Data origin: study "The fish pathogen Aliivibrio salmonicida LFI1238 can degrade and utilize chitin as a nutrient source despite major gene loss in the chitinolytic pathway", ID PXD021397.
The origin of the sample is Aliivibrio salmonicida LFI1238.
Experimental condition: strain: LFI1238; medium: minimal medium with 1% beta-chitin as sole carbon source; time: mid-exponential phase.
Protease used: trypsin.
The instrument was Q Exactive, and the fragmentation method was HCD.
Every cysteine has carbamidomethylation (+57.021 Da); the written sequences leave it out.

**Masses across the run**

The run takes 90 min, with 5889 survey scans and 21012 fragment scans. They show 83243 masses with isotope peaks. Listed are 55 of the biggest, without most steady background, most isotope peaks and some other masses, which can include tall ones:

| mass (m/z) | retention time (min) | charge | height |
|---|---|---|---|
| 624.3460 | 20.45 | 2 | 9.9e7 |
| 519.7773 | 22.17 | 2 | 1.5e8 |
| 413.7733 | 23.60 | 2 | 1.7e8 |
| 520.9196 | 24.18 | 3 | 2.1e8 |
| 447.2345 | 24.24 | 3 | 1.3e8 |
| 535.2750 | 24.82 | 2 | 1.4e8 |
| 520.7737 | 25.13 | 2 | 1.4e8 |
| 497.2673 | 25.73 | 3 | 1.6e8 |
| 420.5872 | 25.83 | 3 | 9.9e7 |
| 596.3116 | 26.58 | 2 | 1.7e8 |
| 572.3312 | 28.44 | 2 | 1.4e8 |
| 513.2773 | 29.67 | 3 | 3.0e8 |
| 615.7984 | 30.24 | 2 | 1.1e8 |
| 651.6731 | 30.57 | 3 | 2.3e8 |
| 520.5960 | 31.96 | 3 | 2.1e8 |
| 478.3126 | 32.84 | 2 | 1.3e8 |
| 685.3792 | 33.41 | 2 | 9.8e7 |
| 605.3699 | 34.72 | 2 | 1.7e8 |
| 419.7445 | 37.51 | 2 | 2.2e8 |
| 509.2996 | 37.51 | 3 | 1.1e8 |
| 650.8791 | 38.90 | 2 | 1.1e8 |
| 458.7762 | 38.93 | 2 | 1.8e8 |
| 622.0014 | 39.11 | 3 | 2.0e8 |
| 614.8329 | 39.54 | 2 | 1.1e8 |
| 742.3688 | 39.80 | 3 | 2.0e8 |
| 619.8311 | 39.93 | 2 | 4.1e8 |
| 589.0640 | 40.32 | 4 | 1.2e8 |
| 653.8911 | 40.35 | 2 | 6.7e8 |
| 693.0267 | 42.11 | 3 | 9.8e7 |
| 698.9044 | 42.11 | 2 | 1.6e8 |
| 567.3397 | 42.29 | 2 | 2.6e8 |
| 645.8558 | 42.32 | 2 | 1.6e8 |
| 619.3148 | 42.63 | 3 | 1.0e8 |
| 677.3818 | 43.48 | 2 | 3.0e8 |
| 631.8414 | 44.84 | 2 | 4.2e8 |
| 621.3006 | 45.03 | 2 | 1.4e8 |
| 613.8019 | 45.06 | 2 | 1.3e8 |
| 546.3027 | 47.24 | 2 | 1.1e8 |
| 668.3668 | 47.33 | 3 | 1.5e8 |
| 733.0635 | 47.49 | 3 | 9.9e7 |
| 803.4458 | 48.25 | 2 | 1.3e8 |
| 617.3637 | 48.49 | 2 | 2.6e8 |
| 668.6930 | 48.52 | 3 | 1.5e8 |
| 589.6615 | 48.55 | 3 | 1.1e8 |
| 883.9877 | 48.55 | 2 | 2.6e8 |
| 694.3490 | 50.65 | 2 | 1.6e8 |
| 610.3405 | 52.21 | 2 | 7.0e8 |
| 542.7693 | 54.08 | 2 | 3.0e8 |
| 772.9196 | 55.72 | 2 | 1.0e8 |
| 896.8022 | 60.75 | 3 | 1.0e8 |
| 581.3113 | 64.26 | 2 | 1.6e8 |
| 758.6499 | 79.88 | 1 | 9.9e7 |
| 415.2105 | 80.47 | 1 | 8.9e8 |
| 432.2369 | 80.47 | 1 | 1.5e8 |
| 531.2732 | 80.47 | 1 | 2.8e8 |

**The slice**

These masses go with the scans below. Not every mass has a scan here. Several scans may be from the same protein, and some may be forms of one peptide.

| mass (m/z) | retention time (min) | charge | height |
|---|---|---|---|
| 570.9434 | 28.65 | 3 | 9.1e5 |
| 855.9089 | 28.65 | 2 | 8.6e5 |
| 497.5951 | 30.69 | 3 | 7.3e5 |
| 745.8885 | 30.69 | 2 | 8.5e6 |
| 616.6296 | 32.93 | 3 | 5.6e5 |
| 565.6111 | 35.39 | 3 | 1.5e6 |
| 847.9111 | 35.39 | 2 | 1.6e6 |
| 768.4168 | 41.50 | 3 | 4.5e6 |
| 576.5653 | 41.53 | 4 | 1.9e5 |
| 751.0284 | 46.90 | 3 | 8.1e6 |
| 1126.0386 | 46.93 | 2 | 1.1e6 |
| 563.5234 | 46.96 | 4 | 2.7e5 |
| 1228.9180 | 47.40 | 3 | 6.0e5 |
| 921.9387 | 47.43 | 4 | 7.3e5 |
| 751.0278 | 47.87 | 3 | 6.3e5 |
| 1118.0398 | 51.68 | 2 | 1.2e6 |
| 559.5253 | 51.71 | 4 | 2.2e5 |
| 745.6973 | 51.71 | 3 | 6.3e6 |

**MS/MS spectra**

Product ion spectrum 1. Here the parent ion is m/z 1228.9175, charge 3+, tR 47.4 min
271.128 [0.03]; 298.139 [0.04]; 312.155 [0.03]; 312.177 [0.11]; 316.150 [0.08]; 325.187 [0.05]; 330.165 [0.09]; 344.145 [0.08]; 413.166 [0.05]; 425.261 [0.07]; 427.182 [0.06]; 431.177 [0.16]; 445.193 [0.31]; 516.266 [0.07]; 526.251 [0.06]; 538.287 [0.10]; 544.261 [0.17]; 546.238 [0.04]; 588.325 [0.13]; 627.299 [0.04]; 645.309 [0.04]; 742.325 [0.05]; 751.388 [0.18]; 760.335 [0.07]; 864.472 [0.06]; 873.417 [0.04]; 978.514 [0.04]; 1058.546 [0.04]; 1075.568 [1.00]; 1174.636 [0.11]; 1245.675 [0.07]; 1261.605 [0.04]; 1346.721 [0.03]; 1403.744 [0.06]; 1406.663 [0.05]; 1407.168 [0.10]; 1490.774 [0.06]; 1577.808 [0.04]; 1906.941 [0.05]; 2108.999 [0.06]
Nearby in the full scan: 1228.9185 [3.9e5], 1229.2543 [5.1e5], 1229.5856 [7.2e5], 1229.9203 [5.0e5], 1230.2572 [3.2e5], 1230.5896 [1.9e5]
First choice: TDIDVTDIGYAGQNISDTNNSSGTAVPNIYYIHR - secure
Peak assignments:
1075.568,y(8)+
445.193,b(4)+
751.388,y(5)+
544.261,b(5)+
431.177,DVTD internal
588.325,y(4)+
1174.636,y(9)+
312.177,y(2)+
538.287,y(8)++
1407.168,y(26)++ 13C
330.165,b(3)+
344.145,DID internal
316.150,DVT internal
760.335,b(7)+
1245.675,y(10)+
425.261,y(3)+
516.266,a(5)+
1403.744,y(12)+
526.251,b(5)-H2O+
427.182,b(4)-H2O+
864.472,y(6)+
2108.999,y(19)+
1490.774,y(13)+
742.325,b(7)-H2O+
1406.663,y(26)++
1906.941,y(17)+
325.187,PNI internal
298.139,DVT-H2O internal
1577.808,y(14)+
873.417,b(8)+
645.309,b(6)+
627.299,b(6)-H2O+
978.514,y(7)+
1058.546,y(8)-NH3+
1346.721,y(11)+
312.155,b(3)-H2O+

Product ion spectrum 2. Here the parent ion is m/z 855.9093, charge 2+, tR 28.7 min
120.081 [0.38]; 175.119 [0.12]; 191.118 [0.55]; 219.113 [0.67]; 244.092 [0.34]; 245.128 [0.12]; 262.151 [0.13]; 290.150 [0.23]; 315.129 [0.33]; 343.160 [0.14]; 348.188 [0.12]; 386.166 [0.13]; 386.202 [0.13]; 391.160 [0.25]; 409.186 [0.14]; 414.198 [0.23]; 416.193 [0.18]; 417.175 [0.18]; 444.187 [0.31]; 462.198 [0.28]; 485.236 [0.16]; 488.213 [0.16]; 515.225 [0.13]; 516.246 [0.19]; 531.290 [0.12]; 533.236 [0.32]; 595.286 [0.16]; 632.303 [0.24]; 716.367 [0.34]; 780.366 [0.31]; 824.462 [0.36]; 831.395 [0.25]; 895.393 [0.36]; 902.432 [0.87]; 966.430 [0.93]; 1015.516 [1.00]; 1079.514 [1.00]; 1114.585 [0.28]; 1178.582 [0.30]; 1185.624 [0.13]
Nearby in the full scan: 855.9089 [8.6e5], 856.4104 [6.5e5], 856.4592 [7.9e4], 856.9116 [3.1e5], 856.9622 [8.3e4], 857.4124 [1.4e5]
First choice: AFAGDAVIADNASVM(ox)SR - secure
Peak assignments:
1079.514,y(10)+
1015.516,y(10)-CH4SO+
966.430,y(9)+
902.432,y(9)-CH4SO+
219.113,b(2)+
191.118,a(2)+
120.081,immonium F
895.393,y(8)+
244.092,AGD internal
716.367,y(7)-CH4SO+
315.129,AGDA internal
533.236,b(6)+
780.366,y(7)+
444.187,b(5)-H2O+
1178.582,y(11)+
1114.585,y(11)-CH4SO+
462.198,b(5)+
831.395,y(8)-CH4SO+
391.160,FAGD internal
632.303,b(7)+
414.198,IADN internal
290.150,b(3)+
595.286,y(5)+
409.186,y(3)+
343.160,GDAV internal
262.151,y(2)+
1185.624,y(12)-CH4SO+
515.225,b(6)-H2O+
175.119,y(1)+
531.290,y(5)-CH4SO+

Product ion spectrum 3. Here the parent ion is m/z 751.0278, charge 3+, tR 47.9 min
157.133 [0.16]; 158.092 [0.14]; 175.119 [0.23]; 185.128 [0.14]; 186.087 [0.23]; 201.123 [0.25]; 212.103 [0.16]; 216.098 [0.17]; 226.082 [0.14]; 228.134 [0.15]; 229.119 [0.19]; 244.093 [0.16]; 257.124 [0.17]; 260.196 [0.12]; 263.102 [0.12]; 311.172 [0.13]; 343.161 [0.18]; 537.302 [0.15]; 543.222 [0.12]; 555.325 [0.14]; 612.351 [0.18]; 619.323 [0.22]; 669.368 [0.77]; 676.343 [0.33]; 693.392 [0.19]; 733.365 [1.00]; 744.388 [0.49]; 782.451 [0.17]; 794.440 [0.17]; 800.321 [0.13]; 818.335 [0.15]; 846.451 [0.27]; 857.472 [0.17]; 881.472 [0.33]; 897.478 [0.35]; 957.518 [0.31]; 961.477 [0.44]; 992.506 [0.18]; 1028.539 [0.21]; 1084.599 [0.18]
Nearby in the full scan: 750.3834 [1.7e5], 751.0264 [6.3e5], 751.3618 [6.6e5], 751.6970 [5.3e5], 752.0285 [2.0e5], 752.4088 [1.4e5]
First choice: NAAAM(ox)ALFDSSQFSTGVNYIK - probable
Peak assignments:
881.472,y(8)+
186.087,b(2)+
1028.539,y(9)+
693.392,y(6)+
257.124,b(3)+
794.440,y(7)+
537.302,y(4)+
158.092,a(2)+
260.196,y(2)+

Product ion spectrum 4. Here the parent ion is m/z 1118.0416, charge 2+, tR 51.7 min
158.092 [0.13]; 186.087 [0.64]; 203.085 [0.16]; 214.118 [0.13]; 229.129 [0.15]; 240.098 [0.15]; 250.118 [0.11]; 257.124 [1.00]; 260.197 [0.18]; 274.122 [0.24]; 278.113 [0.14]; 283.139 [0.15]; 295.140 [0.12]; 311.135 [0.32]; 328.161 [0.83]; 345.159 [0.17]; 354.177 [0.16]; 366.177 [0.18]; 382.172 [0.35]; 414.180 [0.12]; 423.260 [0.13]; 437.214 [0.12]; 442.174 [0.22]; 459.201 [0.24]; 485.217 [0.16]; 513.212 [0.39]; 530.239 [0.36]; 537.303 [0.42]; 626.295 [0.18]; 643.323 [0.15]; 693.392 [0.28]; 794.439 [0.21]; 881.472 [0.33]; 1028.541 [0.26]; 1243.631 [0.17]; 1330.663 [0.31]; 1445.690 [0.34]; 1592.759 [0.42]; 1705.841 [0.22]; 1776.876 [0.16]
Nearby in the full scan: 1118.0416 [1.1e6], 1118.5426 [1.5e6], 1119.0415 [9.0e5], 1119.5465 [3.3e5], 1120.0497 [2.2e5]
Relative to scan 3, this peptide measures about 15.99 Da lighter. Shared peaks include that scan's b(2)+, b(3)+, y(2)+, y(4)+, y(6)+, y(7)+, y(8)+ and y(9)+.
First choice: NAAAMALFDSSQFSTGVNYIK - secure
Peak assignments:
257.124,b(3)+
328.161,b(4)+
186.087,b(2)+
537.303,y(4)+
1592.759,y(14)+
513.212,b(6)-NH3+
530.239,b(6)+
1445.690,y(13)+
881.472,y(8)+
311.135,b(4)-NH3+
1330.663,y(12)+
693.392,y(6)+
1028.541,y(9)+
459.201,b(5)+
274.122,AAM internal
442.174,b(5)-NH3+
1705.841,y(15)+
794.439,y(7)+
626.295,b(7)-NH3+
260.197,y(2)+
1243.631,y(11)+
345.159,AAAM internal
1776.876,y(16)+
203.085,AM internal
643.323,b(7)+
229.129,a(3)+
240.098,b(3)-NH3+
278.113,NY internal
423.260,y(3)+
158.092,a(2)+
214.118,VN internal
250.118,NY-CO internal

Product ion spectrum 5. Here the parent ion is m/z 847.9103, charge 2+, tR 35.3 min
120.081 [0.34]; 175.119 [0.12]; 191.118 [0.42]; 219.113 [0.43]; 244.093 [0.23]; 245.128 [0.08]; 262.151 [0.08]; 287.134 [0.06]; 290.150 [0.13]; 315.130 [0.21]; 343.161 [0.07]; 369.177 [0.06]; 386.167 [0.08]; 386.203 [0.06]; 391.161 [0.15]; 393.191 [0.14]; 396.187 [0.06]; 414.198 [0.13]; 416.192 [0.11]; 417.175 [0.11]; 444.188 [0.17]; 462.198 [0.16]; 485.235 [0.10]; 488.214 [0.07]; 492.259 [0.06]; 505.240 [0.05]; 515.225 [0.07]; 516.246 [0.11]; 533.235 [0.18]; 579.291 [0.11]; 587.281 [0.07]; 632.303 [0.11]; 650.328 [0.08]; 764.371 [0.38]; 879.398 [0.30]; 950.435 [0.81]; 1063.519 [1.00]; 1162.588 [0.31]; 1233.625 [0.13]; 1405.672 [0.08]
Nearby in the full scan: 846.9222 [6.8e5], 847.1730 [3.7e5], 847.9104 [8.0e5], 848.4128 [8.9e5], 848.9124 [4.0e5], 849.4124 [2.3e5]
Relative to scan 2, the neutral mass is about 16.00 Da lighter. Shared peaks include that scan's b(2)+, b(3)+, b(5)+, b(6)+, b(7)+, y(1)+ and y(2)+. Moved by the same mass: that scan's y(3)+ to 393.191, y(5)+ to 579.291, y(7)+ to 764.371, y(8)+ to 879.398, y(9)+ to 950.435.
First choice: AFAGDAVIADNASVMSR - secure
Peak assignments:
1063.519,y(10)+
950.435,y(9)+
219.113,b(2)+
191.118,a(2)+
764.371,y(7)+
120.081,immonium F
1162.588,y(11)+
879.398,y(8)+
244.093,AGD internal
315.130,AGDA internal
533.235,b(6)+
444.188,b(5)-H2O+
462.198,b(5)+
391.161,FAGD internal
393.191,y(3)+
290.150,b(3)+
1233.625,y(12)+
414.198,IADN internal
175.119,y(1)+
632.303,b(7)+
579.291,y(5)+
262.151,y(2)+
650.328,y(6)+
1405.672,y(14)+
515.225,b(6)-H2O+
343.161,GDAV internal
492.259,y(4)+
505.240,a(6)+

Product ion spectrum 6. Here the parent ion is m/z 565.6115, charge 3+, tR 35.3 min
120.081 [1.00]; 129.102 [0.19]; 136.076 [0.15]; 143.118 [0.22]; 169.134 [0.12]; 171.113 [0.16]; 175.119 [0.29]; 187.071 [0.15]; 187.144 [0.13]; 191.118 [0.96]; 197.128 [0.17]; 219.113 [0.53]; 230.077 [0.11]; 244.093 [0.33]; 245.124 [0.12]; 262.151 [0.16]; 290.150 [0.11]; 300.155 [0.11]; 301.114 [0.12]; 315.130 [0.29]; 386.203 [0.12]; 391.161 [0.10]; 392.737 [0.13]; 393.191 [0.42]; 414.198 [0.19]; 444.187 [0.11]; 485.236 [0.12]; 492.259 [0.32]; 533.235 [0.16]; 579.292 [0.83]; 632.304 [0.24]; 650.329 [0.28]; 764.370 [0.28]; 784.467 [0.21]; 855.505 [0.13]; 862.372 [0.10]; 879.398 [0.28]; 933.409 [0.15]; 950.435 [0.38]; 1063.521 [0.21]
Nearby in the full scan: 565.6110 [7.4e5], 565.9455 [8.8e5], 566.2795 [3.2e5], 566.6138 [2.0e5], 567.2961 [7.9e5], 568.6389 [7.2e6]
The same neutral mass as scan 5, at another charge and at about the same time. Shared peaks include that scan's y(3)+, y(4)+, y(5)+, y(6)+, y(7)+, y(8)+, y(9)+ and y(10)+.
First choice: AFAGDAVIADNASVMSR - secure
Peak assignments:
120.081,immonium F
191.118,a(2)+
579.292,y(5)+
219.113,b(2)+
393.191,y(3)+
950.435,y(9)+
244.093,AGD internal
492.259,y(4)+
175.119,y(1)+
315.130,AGDA internal
764.370,y(7)+
650.329,y(6)+
879.398,y(8)+
632.304,b(7)+
143.118,AV-CO internal
1063.521,y(10)+
414.198,IADN internal
533.235,b(6)+
262.151,y(2)+
171.113,AV internal
187.071,DA internal
933.409,y(9)-NH3+
301.114,ADN internal
245.124,y(2)-NH3+
444.187,b(5)-H2O+
230.077,DN internal
300.155,IAD internal
290.150,b(3)+
391.161,FAGD internal
862.372,y(8)-NH3+

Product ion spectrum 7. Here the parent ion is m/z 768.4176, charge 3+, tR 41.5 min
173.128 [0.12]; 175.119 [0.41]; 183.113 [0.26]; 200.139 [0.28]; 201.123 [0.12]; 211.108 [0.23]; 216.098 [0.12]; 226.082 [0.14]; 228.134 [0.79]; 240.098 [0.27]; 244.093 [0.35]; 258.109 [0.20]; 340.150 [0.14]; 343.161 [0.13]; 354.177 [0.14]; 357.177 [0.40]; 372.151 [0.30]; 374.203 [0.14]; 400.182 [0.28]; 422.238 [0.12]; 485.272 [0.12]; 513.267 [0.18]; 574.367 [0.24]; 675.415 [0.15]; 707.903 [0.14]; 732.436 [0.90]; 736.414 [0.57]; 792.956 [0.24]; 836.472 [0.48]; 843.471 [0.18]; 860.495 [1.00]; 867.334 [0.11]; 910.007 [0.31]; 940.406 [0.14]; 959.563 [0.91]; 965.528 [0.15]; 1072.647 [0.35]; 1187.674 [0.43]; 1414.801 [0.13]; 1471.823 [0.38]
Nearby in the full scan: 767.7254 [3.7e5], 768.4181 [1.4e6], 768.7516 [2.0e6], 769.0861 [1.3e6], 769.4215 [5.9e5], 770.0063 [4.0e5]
First choice: INEQFSLGGGLDIVQGTGTLKR - secure
Peak assignments:
860.495,y(8)+
959.563,y(9)+
732.436,y(7)+
228.134,b(2)+
736.414,y(15)++
836.472,y(17)++
1187.674,y(11)+
175.119,y(1)+
357.177,b(3)+
1471.823,y(15)+
1072.647,y(10)+
244.093,NE internal
910.007,y(18)++
372.151,NEQ internal
200.139,a(2)+
240.098,EQ-H2O internal
183.113,SL-H2O internal
792.956,y(16)++
574.367,y(5)+
211.108,b(2)-NH3+
258.109,EQ internal
843.471,y(8)-NH3+
675.415,y(6)+
965.528,y(19)-NH3++
340.150,b(3)-NH3+
707.903,y(14)++
226.082,NE-H2O internal
343.161,GGLD internal
1414.801,y(14)+
422.238,y(8)-NH3++
173.128,SL-CO internal
216.098,GTG internal
201.123,SL internal

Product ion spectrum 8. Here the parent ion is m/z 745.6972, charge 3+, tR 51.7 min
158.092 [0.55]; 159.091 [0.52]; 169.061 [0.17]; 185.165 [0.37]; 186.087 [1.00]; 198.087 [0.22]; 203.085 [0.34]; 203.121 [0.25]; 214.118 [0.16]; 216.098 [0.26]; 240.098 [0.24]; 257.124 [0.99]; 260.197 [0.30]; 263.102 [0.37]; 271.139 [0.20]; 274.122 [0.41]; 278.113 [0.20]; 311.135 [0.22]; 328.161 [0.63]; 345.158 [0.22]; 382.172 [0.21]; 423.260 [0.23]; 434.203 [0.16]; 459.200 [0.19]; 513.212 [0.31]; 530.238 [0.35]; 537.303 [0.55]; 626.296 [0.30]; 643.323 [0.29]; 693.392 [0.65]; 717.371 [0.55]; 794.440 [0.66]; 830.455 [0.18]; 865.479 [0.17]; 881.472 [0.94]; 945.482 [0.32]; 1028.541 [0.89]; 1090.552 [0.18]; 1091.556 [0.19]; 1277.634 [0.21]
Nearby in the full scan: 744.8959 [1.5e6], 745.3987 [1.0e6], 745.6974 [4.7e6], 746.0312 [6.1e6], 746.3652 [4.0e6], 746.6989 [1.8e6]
The same neutral mass as scan 4, in a different charge state and at about the same time. Shared peaks include that scan's b(7)+, y(2)+, y(3)+, y(4)+, y(6)+, y(7)+, y(8)+ and y(9)+.
First choice: NAAAMALFDSSQFSTGVNYIK - secure
Peak assignments:
186.087,b(2)+
257.124,b(3)+
881.472,y(8)+
1028.541,y(9)+
794.440,y(7)+
693.392,y(6)+
328.161,b(4)+
158.092,a(2)+
537.303,y(4)+
274.122,AAM internal
263.102,FD internal
530.238,b(6)+
203.085,AM internal
513.212,b(6)-NH3+
626.296,b(7)-NH3+
260.197,y(2)+
643.323,b(7)+
216.098,SQ internal
240.098,b(3)-NH3+
423.260,y(3)+
345.158,AAAM internal
198.087,SQ-H2O internal
311.135,b(4)-NH3+
271.139,GVN internal
278.113,NY internal
459.200,b(5)+
169.061,b(2)-NH3+
434.203,GVNY internal
214.118,VN internal

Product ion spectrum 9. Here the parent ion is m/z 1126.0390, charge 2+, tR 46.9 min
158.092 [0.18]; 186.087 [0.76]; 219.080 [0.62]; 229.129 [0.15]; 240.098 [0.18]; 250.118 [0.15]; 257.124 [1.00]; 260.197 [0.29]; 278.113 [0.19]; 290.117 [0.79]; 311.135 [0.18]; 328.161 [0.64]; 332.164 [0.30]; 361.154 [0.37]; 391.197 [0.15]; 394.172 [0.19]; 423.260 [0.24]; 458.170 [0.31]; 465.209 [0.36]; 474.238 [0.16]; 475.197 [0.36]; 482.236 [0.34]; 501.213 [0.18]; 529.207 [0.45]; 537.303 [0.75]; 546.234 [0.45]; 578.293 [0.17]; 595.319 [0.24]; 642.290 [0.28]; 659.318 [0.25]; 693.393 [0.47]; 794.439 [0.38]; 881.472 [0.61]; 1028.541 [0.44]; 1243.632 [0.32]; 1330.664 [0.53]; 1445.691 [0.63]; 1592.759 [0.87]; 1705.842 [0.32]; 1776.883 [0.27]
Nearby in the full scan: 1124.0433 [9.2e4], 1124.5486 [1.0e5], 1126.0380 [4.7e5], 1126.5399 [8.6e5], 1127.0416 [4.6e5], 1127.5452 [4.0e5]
Same neutral mass as scan 3, in a different charge state. Recurring here: that scan's b(2)+, b(3)+, y(2)+, y(4)+, y(6)+, y(7)+, y(8)+ and y(9)+.
First choice: NAAAM(ox)ALFDSSQFSTGVNYIK - secure
Peak assignments:
257.124,b(3)+
1592.759,y(14)+
290.117,AAM(ox) internal
186.087,b(2)+
537.303,y(4)+
328.161,b(4)+
1445.691,y(13)+
219.080,AM(ox) internal
881.472,y(8)+
1330.664,y(12)+
693.393,y(6)+
546.234,b(6)+
529.207,b(6)-NH3+
1028.541,y(9)+
794.439,y(7)+
361.154,AAAM(ox) internal
475.197,b(5)+
482.236,b(6)-CH4SO+
1243.632,y(11)+
1705.842,y(15)+
458.170,b(5)-NH3+
332.164,M(ox)AL internal
260.197,y(2)+
642.290,b(7)-NH3+
1776.883,y(16)+
659.318,b(7)+
595.319,b(7)-CH4SO+
423.260,y(3)+
278.113,NY internal
158.092,a(2)+
311.135,b(4)-NH3+
240.098,b(3)-NH3+
229.129,a(3)+
250.118,NY-CO internal
391.197,NYI internal

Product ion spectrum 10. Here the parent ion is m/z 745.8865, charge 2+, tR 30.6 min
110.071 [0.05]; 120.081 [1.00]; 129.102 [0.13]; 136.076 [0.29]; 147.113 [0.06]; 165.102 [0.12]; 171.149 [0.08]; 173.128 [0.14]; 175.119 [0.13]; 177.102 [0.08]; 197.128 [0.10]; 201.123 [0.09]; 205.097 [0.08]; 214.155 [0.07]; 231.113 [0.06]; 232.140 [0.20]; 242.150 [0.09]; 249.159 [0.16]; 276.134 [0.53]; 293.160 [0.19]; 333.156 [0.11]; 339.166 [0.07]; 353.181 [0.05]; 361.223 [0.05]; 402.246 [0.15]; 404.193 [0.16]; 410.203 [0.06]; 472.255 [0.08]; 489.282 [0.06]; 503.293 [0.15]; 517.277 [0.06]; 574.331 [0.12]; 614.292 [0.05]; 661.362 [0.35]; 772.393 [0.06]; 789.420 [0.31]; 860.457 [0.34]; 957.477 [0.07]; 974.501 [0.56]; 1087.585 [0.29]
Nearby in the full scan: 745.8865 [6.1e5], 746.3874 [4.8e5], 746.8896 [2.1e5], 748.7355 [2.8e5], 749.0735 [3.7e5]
First choice: AGFQLNAQSATGLGR - secure
Peak assignments:
120.081,immonium F
974.501,y(10)+
276.134,b(3)+
661.362,y(7)+
860.457,y(9)+
789.420,y(8)+
1087.585,y(11)+
232.140,y(2)+
404.193,b(4)+
503.293,y(5)+
402.246,y(4)+
175.119,y(1)+
574.331,y(6)+
333.156,GFQ internal
242.150,QL internal
205.097,GF internal
177.102,GF-CO internal
957.477,y(10)-NH3+
214.155,QL-CO internal
772.393,y(8)-NH3+
517.277,b(5)+
489.282,a(5)+
614.292,b(6)-NH3+

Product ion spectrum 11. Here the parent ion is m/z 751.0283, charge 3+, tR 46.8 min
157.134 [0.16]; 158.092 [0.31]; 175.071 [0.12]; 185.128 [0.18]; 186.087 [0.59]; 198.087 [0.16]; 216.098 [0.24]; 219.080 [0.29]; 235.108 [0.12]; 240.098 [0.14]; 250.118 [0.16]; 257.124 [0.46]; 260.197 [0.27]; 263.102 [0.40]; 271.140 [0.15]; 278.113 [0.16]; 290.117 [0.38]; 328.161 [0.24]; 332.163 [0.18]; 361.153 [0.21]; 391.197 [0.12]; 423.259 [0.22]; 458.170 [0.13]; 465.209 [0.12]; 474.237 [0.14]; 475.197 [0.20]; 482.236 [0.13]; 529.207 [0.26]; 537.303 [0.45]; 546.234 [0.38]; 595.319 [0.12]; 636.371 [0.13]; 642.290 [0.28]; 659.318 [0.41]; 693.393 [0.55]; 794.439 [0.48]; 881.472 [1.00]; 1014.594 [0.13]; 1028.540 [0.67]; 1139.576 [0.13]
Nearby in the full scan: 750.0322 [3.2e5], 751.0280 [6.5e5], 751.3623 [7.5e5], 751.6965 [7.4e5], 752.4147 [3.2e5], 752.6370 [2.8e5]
Same neutral mass as scan 9, at another charge and at about the same time. Shared peaks include scan 9's b(7)+, y(2)+, y(3)+, y(4)+, y(6)+, y(7)+, y(8)+ and y(9)+.
First choice: NAAAM(ox)ALFDSSQFSTGVNYIK - secure
Peak assignments:
881.472,y(8)+
1028.540,y(9)+
186.087,b(2)+
693.393,y(6)+
794.439,y(7)+
257.124,b(3)+
537.303,y(4)+
659.318,b(7)+
263.102,FD internal
290.117,AAM(ox) internal
546.234,b(6)+
158.092,a(2)+
219.080,AM(ox) internal
642.290,b(7)-NH3+
260.197,y(2)+
529.207,b(6)-NH3+
216.098,SQ internal
328.161,b(4)+
423.259,y(3)+
361.153,AAAM(ox) internal
475.197,b(5)+
185.128,AL internal
332.163,M(ox)AL internal
278.113,NY internal
198.087,SQ-H2O internal
157.134,AL-CO internal
250.118,NY-CO internal
271.140,GVN internal
240.098,b(3)-NH3+
636.371,y(5)+
458.170,b(5)-NH3+
482.236,b(6)-CH4SO+
1139.576,y(10)-NH3+
595.319,b(7)-CH4SO+
391.197,NYI internal
175.071,SS internal
235.108,FS internal

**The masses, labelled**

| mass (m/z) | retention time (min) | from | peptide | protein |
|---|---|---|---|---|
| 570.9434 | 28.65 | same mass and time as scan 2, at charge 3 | AFAGDAVIADNASVM(ox)SR | Outer membrane protein transport protein (B6EJ27) |
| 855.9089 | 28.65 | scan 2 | AFAGDAVIADNASVM(ox)SR | Outer membrane protein transport protein (B6EJ27) |
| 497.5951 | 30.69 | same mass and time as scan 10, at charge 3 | AGFQLNAQSATGLGR | Outer membrane protein transport protein (B6EJ27) |
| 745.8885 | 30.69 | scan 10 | AGFQLNAQSATGLGR | Outer membrane protein transport protein (B6EJ27) |
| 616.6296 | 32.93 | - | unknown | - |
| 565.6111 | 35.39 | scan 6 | AFAGDAVIADNASVMSR | Outer membrane protein transport protein (B6EJ27) |
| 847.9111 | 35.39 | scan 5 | AFAGDAVIADNASVMSR | Outer membrane protein transport protein (B6EJ27) |
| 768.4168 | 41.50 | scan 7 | INEQFSLGGGLDIVQGTGTLKR | Outer membrane protein transport protein (B6EJ27) |
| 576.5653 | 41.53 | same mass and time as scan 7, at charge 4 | INEQFSLGGGLDIVQGTGTLKR | Outer membrane protein transport protein (B6EJ27) |
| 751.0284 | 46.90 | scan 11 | NAAAM(ox)ALFDSSQFSTGVNYIK | Outer membrane protein transport protein (B6EJ27) |
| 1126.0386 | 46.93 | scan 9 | NAAAM(ox)ALFDSSQFSTGVNYIK | Outer membrane protein transport protein (B6EJ27) |
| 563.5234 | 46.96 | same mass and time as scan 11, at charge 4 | NAAAM(ox)ALFDSSQFSTGVNYIK | Outer membrane protein transport protein (B6EJ27) |
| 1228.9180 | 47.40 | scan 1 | TDIDVTDIGYAGQNISDTNNSSGTAVPNIYYIHR | Outer membrane protein transport protein (B6EJ27) |
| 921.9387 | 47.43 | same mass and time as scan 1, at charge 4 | TDIDVTDIGYAGQNISDTNNSSGTAVPNIYYIHR | Outer membrane protein transport protein (B6EJ27) |
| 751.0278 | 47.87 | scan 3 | NAAAM(ox)ALFDSSQFSTGVNYIK | Outer membrane protein transport protein (B6EJ27) |
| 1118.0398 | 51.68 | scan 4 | NAAAMALFDSSQFSTGVNYIK | Outer membrane protein transport protein (B6EJ27) |
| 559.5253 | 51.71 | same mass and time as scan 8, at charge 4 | NAAAMALFDSSQFSTGVNYIK | Outer membrane protein transport protein (B6EJ27) |
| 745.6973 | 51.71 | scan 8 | NAAAMALFDSSQFSTGVNYIK | Outer membrane protein transport protein (B6EJ27) |

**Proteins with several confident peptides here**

- Scans 1, 2, 3, 4, 5, 6, 7, 8, 9, 10 and 11: 5 peptides of Outer membrane protein transport protein (VSAL_I2269, B6EJ27). These scans cover residues 26-112 and 168-189 of its 415 residues.